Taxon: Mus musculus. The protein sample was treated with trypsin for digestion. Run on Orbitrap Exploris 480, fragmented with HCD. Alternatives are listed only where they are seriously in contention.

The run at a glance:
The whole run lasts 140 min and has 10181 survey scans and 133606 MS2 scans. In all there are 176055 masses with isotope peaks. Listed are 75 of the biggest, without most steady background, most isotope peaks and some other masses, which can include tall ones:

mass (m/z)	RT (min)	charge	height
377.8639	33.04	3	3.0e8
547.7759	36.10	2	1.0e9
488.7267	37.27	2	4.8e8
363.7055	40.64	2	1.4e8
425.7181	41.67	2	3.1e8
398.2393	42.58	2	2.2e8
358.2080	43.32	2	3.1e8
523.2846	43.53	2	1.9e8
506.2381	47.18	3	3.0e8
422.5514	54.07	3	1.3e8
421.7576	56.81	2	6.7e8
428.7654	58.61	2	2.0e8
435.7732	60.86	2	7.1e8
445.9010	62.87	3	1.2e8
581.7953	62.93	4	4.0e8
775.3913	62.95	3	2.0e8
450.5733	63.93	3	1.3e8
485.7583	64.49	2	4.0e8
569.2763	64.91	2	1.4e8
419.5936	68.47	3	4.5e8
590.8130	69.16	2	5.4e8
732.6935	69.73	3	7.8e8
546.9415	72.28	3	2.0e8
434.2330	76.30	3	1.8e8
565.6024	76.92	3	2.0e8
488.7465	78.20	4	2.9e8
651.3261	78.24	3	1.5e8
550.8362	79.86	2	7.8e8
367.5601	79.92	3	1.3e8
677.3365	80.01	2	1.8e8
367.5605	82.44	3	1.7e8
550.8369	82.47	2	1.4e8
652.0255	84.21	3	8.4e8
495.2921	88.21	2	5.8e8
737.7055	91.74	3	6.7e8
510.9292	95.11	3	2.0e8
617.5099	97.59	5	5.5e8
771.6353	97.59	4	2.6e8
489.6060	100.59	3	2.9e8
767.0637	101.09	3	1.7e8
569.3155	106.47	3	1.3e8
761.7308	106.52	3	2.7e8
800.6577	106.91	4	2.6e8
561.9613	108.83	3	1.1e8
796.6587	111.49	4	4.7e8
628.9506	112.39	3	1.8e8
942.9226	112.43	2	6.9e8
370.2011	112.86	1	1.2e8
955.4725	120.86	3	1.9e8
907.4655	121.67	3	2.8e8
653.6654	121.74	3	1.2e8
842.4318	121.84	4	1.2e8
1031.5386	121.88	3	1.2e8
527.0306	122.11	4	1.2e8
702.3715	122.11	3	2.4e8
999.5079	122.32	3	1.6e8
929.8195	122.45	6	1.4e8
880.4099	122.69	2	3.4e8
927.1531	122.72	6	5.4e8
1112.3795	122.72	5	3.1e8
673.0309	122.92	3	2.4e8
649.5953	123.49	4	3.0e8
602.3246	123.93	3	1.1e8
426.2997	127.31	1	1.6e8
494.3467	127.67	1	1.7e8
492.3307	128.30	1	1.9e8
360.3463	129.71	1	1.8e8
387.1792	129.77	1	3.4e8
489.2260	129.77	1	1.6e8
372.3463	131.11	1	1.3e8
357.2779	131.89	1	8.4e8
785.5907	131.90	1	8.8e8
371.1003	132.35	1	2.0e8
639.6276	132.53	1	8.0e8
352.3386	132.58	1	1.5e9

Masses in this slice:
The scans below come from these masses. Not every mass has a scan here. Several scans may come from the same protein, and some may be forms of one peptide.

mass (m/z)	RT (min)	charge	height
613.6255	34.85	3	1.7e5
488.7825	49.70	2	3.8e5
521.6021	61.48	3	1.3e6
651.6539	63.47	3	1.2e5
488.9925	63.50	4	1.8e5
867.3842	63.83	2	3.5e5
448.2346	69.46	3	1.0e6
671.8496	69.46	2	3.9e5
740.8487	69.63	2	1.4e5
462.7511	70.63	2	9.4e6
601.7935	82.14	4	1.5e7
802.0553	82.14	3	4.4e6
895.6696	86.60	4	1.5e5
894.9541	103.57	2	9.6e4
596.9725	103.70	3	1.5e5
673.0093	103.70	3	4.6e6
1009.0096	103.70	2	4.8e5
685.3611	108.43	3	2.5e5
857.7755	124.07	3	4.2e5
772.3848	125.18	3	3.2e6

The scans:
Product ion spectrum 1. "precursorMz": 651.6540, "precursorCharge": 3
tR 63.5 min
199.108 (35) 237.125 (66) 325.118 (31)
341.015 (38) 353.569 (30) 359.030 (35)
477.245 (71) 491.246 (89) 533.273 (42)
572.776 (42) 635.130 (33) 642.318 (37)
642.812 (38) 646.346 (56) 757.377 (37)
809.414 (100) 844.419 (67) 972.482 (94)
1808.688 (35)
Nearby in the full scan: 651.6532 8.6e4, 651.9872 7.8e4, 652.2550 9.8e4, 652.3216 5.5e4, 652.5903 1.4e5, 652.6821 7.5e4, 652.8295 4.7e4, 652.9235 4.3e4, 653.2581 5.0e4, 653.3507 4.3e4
Explained peaks: y5+ (533.273), y6+ (646.346), y7+ (809.414), y8+ (972.482), b7+ (757.377), b8+ (844.419), b9++ (491.246), b10++ (572.776)
ID: IRLGDSDSHYYISPSSR (90%)
Source protein: Guanine nucleotide exchange factor for Rab-3A (Rab3il1, Q8VDV3)

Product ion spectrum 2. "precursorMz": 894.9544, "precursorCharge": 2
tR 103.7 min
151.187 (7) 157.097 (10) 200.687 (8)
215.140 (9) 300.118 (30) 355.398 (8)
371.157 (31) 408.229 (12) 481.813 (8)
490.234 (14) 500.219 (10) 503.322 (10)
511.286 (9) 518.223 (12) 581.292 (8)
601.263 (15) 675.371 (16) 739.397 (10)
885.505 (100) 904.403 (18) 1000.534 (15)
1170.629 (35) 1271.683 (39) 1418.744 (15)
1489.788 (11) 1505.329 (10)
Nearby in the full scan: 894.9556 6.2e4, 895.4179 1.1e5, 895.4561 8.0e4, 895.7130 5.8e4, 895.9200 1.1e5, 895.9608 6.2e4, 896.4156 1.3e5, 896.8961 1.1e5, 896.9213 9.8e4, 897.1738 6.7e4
Explained peaks: y4+ (503.322), y6+ (675.371), y8+ (885.505), y9+ (1000.534), y11+ (1170.629), y12+ (1271.683), y13+ (1418.744), y14+ (1489.788), b3+ (300.118), b4+ (371.157), b5+ (518.223), b9+ (904.403), b5-H2O+ (500.219), b6-H2O+ (601.263), a2+ (157.097), internal PLGDK (511.286)
ID: PSDAFTGLDPLGDKEVK (99%)
Source protein: Disabled homolog 2 (Dab2, P98078)

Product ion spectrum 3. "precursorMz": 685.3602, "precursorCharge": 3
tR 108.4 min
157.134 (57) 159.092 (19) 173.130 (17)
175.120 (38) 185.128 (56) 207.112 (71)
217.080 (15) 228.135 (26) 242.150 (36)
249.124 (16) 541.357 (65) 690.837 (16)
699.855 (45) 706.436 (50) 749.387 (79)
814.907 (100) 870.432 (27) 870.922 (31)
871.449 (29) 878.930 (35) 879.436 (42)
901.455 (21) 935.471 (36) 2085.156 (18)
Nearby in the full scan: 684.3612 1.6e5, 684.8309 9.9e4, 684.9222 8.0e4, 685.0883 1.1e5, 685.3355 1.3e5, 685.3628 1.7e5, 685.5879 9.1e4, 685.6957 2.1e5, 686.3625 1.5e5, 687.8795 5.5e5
Explained peaks: y1+ (175.120), y4+ (541.357), y13++ (699.855), y14++ (749.387), y15++ (814.907), y16++ (878.930), y17++ (935.471), b2+ (185.128), y13-H2O++ (690.837), y16-NH3++ (870.432), a2+ (157.134), internal VAG (228.135), internal LQ (242.150), y16++ isotope (879.436)
ID: ALLQMVEVAGAAEDDPLRR (90%)
Source protein: Anion exchange protein 2 (Slc4a2, P13808)

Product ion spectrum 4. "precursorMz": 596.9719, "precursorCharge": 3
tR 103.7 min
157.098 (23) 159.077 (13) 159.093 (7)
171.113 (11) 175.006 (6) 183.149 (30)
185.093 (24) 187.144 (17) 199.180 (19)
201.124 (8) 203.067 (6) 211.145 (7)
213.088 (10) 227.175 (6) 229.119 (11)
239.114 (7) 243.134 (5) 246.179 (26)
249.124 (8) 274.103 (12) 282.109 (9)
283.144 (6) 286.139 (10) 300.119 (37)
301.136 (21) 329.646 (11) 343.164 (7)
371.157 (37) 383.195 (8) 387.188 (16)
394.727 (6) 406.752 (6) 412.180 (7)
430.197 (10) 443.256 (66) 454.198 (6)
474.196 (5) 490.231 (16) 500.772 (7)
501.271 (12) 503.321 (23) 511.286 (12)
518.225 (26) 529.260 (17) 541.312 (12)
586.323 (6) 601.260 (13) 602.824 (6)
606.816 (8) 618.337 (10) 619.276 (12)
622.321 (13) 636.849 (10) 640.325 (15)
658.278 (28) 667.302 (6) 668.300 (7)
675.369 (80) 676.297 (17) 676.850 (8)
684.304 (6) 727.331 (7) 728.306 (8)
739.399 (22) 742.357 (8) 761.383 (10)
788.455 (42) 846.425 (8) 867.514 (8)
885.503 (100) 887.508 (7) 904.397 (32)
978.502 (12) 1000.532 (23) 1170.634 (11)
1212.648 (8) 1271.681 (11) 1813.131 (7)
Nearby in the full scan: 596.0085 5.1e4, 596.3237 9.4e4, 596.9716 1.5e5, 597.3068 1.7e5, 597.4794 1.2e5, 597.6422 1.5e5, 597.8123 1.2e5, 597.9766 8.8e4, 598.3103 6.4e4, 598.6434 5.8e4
Same neutral mass as scan 2, at another charge and at about the same time. The peaks in common include scan 2's b5+, b9+, y4+, y6+, y8+, y9+, y11+ and y12+.
Explained peaks: y2+ (246.179), y4+ (503.321), y5+ (618.337), y6+ (675.369), y7+ (788.455), y7++ (394.727), y8+ (885.503), y8++ (443.256), y9+ (1000.532), y9++ (500.772), y11+ (1170.634), y12+ (1271.681), y16++ (846.425), b2+ (185.093), b3+ (300.119), b4+ (371.157), b5+ (518.225), b6+ (619.276), b7+ (676.297), b9+ (904.397), b3-H2O+ (282.109), b6-H2O+ (601.260), b7-H2O+ (658.278), a2+ (157.098), a4+ (343.164), a5+ (490.231), internal TG (159.077), internal GL (171.113), internal PL-CO (183.149), internal LD-CO (201.124), internal SD (203.067), internal PL (211.145), internal DP (213.088), internal LD (229.119), internal FT (249.124), internal SDA (274.103), internal GLD (286.139), internal GLDP (383.195), internal TGLD (387.188), internal PLGDK (511.286)
ID: PSDAFTGLDPLGDKEVK (99%)
Source protein: Disabled homolog 2 (Dab2, P98078)

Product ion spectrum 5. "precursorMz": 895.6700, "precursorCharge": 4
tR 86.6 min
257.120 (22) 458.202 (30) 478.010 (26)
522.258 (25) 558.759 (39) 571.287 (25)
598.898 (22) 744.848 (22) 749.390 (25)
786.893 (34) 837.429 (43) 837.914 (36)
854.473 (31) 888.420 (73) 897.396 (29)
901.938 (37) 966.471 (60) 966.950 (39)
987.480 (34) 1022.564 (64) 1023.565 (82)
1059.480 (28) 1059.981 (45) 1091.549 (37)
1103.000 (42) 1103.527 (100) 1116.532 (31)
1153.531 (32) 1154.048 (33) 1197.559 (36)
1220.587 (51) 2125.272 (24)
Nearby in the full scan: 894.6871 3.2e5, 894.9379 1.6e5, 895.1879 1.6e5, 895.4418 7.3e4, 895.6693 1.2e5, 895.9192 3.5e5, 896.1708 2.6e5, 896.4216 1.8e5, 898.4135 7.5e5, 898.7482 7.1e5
Explained peaks: y8+ (854.473), y10+ (1022.564), y16++ (837.429), y17++ (901.938), y18++ (966.471), y19++ (1059.480), y20++ (1103.000), y21++ (1153.531), b9+ (888.420), b10+ (987.480), b11+ (1116.532), b11++ (558.759), y10+ isotope (1023.565), y19++ isotope (1059.981)
ID: SNRESSGGLVEASTSWEEAQGEEHPAPAPLDVSR (90%)
Source protein: Guanine nucleotide exchange factor for Rab-3A (Rab3il1, Q8VDV3)

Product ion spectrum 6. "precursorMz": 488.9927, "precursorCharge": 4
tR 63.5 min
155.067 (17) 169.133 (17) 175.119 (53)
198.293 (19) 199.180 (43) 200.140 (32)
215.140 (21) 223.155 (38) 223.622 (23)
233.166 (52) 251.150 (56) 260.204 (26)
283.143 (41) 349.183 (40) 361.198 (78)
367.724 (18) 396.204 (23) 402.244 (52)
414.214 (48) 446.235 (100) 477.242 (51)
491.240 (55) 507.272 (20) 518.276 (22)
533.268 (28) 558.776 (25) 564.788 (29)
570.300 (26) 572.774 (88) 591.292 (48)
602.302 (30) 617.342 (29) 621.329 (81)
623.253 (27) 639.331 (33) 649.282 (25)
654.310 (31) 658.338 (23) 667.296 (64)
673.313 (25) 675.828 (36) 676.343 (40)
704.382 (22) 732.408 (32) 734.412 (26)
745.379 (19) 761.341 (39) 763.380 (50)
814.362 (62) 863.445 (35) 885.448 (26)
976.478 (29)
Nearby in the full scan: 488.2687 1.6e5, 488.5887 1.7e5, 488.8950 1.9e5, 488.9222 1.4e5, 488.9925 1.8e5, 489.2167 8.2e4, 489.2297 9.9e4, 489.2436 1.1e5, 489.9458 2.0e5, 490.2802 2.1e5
Same neutral mass as scan 1, in a different charge state and at about the same time. The peaks in common include that scan's b9++, b10++ and y5+.
Explained peaks: y1+ (175.119), y3+ (349.183), y4+ (446.235), y4++ (223.622), y5+ (533.268), b9++ (491.240), b10++ (572.774), b11++ (654.310), y7-H2O++ (396.204)
ID: IRLGDSDSHYYISPSSR (90%)
Source protein: Guanine nucleotide exchange factor for Rab-3A (Rab3il1, Q8VDV3)

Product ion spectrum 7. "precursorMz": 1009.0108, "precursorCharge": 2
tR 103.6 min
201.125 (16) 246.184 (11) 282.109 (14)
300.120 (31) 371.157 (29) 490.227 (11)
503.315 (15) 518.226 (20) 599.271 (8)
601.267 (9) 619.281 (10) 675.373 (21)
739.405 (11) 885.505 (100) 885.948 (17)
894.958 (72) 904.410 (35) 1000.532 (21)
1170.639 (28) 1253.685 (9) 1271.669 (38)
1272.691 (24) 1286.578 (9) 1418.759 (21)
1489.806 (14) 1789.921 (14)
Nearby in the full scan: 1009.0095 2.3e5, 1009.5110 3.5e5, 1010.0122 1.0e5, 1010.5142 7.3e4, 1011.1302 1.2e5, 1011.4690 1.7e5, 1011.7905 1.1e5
Compared with scan 2, this peptide measures about 228.11 Da heavier. The peaks in common include scan 2's y4+, y6+, y8+, y9+, y11+, y12+, y13+ and y14+. Shifted by that mass: that scan's b4+ to 599.271 (b6+ here).
Explained peaks: y2+ (246.184), y4+ (503.315), y6+ (675.373), y8+ (885.505), y9+ (1000.532), y11+ (1170.639), y12+ (1271.669), y13+ (1418.759), y14+ (1489.806), y17++ (894.958), b6+ (599.271), b9+ (904.410), y12-H2O+ (1253.685), y17-H2O++ (885.948), a2+ (201.125), internal PSD-H2O (282.109), internal PSD (300.120), internal PSDA (371.157), internal PSDAF (518.226)
ID: DIPSDAFTGLDPLGDKEVK (99%)
Source protein: Disabled homolog 2 (Dab2, P98078)

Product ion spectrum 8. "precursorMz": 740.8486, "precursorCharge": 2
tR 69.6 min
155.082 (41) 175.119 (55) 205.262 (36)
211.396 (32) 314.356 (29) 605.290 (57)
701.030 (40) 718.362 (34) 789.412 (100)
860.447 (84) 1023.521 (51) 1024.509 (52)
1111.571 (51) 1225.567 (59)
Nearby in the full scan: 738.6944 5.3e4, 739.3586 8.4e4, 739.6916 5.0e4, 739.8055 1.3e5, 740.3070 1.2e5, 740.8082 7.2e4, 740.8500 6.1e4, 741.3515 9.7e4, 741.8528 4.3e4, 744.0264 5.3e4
Explained peaks: y1+ (175.119), y5+ (605.290), y7+ (789.412), y8+ (860.447), y9+ (1023.521), y11+ (1225.567), b2+ (155.082)
ID: GPTDSYAAISEVDR (99%)
Source protein: Clathrin light chain A (Clta, O08585)

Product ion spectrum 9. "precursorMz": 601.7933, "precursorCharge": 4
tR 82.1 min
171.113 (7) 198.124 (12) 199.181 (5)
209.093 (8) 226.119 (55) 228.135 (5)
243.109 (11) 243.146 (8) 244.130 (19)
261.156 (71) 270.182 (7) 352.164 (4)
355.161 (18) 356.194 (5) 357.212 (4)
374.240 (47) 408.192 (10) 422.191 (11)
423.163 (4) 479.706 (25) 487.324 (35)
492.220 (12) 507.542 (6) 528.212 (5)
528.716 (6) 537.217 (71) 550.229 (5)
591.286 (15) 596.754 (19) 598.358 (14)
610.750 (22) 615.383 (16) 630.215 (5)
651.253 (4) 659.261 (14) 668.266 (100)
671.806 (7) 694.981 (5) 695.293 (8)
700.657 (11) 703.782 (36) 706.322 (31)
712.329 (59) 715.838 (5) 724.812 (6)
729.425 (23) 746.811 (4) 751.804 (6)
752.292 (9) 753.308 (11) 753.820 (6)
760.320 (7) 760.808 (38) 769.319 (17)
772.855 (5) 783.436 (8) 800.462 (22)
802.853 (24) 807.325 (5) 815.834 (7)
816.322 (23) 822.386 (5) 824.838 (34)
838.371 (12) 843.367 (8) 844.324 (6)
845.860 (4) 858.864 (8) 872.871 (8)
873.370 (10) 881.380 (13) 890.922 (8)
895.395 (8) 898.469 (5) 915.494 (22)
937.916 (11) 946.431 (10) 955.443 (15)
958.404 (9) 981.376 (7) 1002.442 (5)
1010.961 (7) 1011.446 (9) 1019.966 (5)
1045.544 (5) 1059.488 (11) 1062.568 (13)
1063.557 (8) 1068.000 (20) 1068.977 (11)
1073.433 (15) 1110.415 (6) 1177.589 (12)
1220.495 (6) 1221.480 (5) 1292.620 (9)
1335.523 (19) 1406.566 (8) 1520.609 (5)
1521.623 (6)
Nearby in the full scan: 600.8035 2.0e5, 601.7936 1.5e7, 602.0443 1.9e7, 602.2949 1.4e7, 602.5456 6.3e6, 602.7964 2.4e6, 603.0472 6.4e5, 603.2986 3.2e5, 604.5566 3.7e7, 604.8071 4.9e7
Explained peaks: y2+ (261.156), y3+ (374.240), y4+ (487.324), y5+ (615.383), y6+ (729.425), y7+ (800.462), y8+ (915.494), y9+ (1062.568), y10+ (1177.589), y11+ (1292.620), y13++ (772.855), y14++ (822.386), y15++ (890.922), y16++ (955.443), y18++ (1068.000), y18+++ (712.329), b3+ (270.182), b12++ (671.806), b14++ (802.853), b15++ (838.371), b16++ (895.395), y2-H2O+ (243.146), y2-NH3+ (244.130), y3-NH3+ (357.212), y5-NH3+ (598.358), y7-NH3+ (783.436), y8-NH3+ (898.469), y9-NH3+ (1045.544), y16-H2O++ (946.431), y17-NH3++ (1010.961), y18-NH3++ (1059.488), internal HVD (352.164), internal PQE (355.161), internal NQL (356.194), internal PQEH (492.220), internal PQEHV (591.286)
ID: VGIPQEHVDHDDFDANQLLNK (99%)
Source protein: Disabled homolog 2 (Dab2, P98078)

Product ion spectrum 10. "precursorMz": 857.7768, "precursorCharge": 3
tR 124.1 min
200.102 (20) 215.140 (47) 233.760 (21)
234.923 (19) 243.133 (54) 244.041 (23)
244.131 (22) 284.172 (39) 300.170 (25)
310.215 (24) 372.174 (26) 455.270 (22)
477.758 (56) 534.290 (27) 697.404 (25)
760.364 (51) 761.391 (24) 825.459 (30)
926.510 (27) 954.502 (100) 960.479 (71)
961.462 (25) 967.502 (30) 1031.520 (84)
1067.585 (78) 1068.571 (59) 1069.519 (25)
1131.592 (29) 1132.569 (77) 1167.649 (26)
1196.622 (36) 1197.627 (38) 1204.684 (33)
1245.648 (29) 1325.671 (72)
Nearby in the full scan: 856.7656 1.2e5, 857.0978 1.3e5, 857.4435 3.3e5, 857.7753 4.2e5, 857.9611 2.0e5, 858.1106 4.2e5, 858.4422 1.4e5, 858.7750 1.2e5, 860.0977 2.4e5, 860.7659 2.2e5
Explained peaks: y2+ (284.172), y6+ (760.364), y8+ (960.479), y9+ (1031.520), y10+ (1132.569), y11+ (1245.648), b4+ (455.270), b6+ (697.404), b7+ (825.459), b8+ (954.502), b8++ (477.758), b9+ (1067.585), b10+ (1196.622), b11+ (1325.671), y6-NH3++ (372.174), a8+ (926.510), internal AQ (200.102), internal LT (215.140), internal LE (243.133), b10+ isotope (1197.627)
ID: VRAQLEQELEELTASLFEEAHK at M+1 (99%)
Source protein: Guanine nucleotide exchange factor for Rab-3A (Rab3il1, Q8VDV3)

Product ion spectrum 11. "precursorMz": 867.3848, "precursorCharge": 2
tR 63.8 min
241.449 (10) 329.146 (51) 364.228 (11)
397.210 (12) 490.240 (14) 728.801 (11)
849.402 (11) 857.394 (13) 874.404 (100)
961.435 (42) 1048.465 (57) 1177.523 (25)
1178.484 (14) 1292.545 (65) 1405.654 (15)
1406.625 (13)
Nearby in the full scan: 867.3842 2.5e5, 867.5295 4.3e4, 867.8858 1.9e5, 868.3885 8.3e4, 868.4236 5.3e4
Explained peaks: y3+ (490.240), y7+ (874.404), y8+ (961.435), y9+ (1048.465), y10+ (1177.523), y11+ (1292.545), b3+ (329.146)
ID: VNDIDESSPGTEWER (99%)
Source protein: Clathrin light chain A (Clta, O08585)

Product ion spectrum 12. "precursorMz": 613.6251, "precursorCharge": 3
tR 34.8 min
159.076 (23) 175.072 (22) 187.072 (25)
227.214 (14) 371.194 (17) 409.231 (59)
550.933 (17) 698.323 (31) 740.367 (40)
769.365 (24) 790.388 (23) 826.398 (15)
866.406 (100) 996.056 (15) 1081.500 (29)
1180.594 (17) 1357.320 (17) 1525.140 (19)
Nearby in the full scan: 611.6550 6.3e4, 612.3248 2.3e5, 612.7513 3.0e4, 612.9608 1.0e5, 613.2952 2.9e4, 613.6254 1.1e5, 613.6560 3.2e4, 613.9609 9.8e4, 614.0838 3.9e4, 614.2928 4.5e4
Explained peaks: y3+ (409.231), y6+ (698.323), y7+ (769.365), y8+ (866.406), y10+ (1081.500), y11+ (1180.594), b2+ (175.072), b8-H2O+ (740.367), internal AS (159.076)
ID: SSSNPSVVSQPASSDPHR (90%)
Source protein: Disabled homolog 2 (Dab2, P98078)

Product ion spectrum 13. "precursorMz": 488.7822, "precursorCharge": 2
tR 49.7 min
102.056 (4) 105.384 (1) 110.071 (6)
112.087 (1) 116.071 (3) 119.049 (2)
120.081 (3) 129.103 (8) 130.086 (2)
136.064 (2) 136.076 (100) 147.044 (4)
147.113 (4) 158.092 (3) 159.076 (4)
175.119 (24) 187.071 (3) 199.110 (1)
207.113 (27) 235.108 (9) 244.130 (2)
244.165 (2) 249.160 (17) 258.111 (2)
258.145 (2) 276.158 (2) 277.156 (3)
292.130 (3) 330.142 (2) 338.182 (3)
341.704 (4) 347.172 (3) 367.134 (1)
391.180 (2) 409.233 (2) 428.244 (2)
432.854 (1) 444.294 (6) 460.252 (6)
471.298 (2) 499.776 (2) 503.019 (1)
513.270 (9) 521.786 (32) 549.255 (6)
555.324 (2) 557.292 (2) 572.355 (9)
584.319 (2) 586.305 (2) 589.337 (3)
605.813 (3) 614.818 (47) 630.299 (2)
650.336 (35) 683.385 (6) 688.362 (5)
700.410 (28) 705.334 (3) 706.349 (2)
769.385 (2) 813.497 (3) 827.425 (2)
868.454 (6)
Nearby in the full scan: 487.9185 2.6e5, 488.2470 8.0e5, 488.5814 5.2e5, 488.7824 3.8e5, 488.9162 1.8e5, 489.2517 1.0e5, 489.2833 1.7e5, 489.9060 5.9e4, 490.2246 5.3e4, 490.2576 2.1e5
Explained peaks: y1+ (175.119), y4+ (444.294), y5+ (572.355), y6+ (700.410), y7+ (813.497), b2+ (277.156), y1-NH3+ (158.092), y5-NH3+ (555.324), y6-NH3+ (683.385), a2+ (249.160), Imm-R-NH3 (112.087), Imm-Y (136.076)
ID: YIQQGLVR (99%)
Source protein: Guanine nucleotide exchange factor for Rab-3A (Rab3il1, Q8VDV3)

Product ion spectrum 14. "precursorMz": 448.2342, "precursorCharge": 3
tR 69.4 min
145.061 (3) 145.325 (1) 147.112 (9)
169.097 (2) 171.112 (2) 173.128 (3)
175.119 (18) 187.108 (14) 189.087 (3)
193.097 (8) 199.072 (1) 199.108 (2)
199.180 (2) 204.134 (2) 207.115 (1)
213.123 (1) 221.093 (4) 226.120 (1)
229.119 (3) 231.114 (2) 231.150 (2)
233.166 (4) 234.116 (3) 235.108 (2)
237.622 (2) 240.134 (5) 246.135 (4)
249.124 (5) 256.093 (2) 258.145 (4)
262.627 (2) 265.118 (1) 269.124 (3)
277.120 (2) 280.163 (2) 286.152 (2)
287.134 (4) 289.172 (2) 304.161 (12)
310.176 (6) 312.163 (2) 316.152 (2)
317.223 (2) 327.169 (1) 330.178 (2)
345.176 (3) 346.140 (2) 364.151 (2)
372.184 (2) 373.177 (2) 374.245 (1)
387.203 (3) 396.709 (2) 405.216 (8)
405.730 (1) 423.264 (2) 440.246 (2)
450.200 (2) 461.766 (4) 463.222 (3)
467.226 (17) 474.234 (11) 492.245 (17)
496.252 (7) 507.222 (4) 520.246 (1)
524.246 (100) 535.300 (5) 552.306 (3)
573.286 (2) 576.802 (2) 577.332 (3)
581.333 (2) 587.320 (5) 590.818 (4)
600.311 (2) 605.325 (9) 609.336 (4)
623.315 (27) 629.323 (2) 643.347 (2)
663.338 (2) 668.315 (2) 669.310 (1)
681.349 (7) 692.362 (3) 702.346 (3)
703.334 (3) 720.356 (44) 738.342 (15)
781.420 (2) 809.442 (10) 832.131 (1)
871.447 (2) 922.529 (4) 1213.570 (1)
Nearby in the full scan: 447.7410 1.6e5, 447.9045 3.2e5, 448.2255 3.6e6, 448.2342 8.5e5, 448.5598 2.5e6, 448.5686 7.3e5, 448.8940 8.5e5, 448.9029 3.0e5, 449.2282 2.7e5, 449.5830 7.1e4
Explained peaks: y1+ (147.112), y2+ (310.176), y3+ (423.264), y4+ (552.306), y5+ (681.349), y6+ (809.442), y7+ (922.529), y7++ (461.766), y8++ (535.300), y10++ (643.347), b2+ (145.061), y5-H2O+ (663.338), y6-NH3++ (396.709), y9-H2O++ (590.818), b3-H2O+ (256.093), b7-H2O++ (387.203)
ID: GSEFLKEELYK (90%)
Source protein: Guanine nucleotide exchange factor for Rab-3A (Rab3il1, Q8VDV3)
Apparently also in the isolation window: KEFSIDVGYER (3+, m/z 448.23): y1+ (175.119), b2+ (258.145), y2+ (304.161), b3+ (405.216), y3+ (467.226), b4+ (492.245), y4+ (524.246), y5+ (623.315), b6+ (720.356), y6+ (738.342)

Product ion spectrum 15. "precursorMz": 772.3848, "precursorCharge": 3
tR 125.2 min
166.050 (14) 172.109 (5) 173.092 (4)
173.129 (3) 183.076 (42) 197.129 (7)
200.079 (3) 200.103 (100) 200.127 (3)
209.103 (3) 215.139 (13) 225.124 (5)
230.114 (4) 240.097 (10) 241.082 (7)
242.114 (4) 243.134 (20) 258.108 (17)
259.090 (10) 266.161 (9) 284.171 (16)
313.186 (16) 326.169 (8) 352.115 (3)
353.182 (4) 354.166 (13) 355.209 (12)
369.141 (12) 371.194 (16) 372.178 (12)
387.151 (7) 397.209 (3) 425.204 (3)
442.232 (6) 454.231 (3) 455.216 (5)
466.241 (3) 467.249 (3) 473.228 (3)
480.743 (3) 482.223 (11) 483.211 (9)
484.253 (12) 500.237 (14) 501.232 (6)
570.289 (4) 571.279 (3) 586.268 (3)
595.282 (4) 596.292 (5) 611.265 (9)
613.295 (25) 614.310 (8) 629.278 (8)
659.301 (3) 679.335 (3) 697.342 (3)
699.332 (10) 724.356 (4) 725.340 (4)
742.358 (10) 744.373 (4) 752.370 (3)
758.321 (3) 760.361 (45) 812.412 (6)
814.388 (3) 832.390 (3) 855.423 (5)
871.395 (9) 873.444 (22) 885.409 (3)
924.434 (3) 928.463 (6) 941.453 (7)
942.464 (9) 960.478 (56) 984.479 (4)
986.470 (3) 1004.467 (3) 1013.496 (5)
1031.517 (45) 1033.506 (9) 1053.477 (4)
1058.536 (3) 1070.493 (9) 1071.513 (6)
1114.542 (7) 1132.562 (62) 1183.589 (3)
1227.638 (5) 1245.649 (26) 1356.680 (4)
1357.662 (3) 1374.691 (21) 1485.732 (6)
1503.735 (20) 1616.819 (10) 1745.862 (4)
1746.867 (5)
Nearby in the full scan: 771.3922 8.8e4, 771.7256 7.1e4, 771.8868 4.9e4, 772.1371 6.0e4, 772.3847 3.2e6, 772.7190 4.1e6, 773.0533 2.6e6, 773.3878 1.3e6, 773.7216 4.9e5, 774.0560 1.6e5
Explained peaks: y2+ (284.171), y3+ (355.209), y4+ (484.253), y5+ (613.295), y6+ (760.361), y7+ (873.444), y8+ (960.478), y8++ (480.743), y9+ (1031.517), y10+ (1132.562), y11+ (1245.649), y12+ (1374.691), y13+ (1503.735), y13++ (752.370), y14+ (1616.819), y15+ (1745.862), y18++ (1058.536), b2+ (200.103), b3+ (313.186), b4+ (442.232), b5+ (570.289), b6+ (699.332), b7+ (812.412), b8+ (941.453), b9+ (1070.493), b10+ (1183.589), y2-H2O+ (266.161), y4-H2O+ (466.241), y5-H2O+ (595.282), y6-H2O+ (742.358), y8-H2O+ (942.464), y9-H2O+ (1013.496), y10-H2O+ (1114.542), y11-H2O+ (1227.638), y12-H2O+ (1356.680), y12-NH3+ (1357.662), y12-NH3++ (679.335), y13-H2O+ (1485.732), y16-H2O++ (928.463), b2-NH3+ (183.076), b4-NH3+ (425.204), b8-NH3+ (924.434), b9-NH3+ (1053.477), a2+ (172.109), internal TA (173.092), internal LT-H2O (197.129), internal AH (209.103), internal LT (215.139), internal LE-H2O (225.124), internal EQ-CO (230.114), internal EQ-H2O (240.097), internal LE (243.134), internal EQ (258.108), internal QLE-H2O (353.182), internal ELE-H2O (354.166), internal EQE-H2O (369.141), internal QLE (371.194), internal ELE (372.178), internal EQE (387.151), internal EELT (473.228), internal LEQE (500.237), y15+ isotope (1746.867)
ID: AQLEQELEELTASLFEEAHK (99%)
Source protein: Guanine nucleotide exchange factor for Rab-3A (Rab3il1, Q8VDV3)

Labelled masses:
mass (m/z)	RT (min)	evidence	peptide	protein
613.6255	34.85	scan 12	SSSNPSVVSQPASSDPHR	Dab2
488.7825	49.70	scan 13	YIQQGLVR	Rab3il1
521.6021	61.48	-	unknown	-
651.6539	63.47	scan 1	IRLGDSDSHYYISPSSR	Rab3il1
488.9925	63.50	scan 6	IRLGDSDSHYYISPSSR	Rab3il1
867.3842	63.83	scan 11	VNDIDESSPGTEWER	Clta
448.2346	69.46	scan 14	GSEFLKEELYK	Rab3il1
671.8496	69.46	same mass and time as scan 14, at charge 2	GSEFLKEELYK	Rab3il1
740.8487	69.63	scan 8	GPTDSYAAISEVDR	Clta
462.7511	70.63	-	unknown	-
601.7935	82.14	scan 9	VGIPQEHVDHDDFDANQLLNK	Dab2
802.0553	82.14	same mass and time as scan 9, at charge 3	VGIPQEHVDHDDFDANQLLNK	Dab2
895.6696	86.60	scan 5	SNRESSGGLVEASTSWEEAQGEEHPAPAPLDVSR	Rab3il1
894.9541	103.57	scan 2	PSDAFTGLDPLGDKEVK	Dab2
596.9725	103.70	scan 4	PSDAFTGLDPLGDKEVK	Dab2
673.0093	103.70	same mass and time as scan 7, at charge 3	DIPSDAFTGLDPLGDKEVK	Dab2
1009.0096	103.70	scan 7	DIPSDAFTGLDPLGDKEVK	Dab2
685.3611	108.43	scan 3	ALLQMVEVAGAAEDDPLRR	Slc4a2
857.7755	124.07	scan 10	VRAQLEQELEELTASLFEEAHK at M+1	Rab3il1
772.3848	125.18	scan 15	AQLEQELEELTASLFEEAHK	Rab3il1

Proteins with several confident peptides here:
- Scans 1, 5, 6, 10, 13, 14 and 15: 6 peptides of Guanine nucleotide exchange factor for Rab-3A (Rab3il1, Q8VDV3). These scans cover residues 31-64, 76-86, 104-125, 316-332 and 347-354 of its 383 residues.
- Scans 2, 4, 7, 9 and 12: 4 peptides of Disabled homolog 2 (Dab2, P98078). These scans cover residues 629-647, 688-708 and 741-758 of its 766 residues.
- Scans 8 and 11: 2 peptides of Clathrin light chain A (Clta, O08585). These scans cover residues 88-101 and 186-200 of its 235 residues.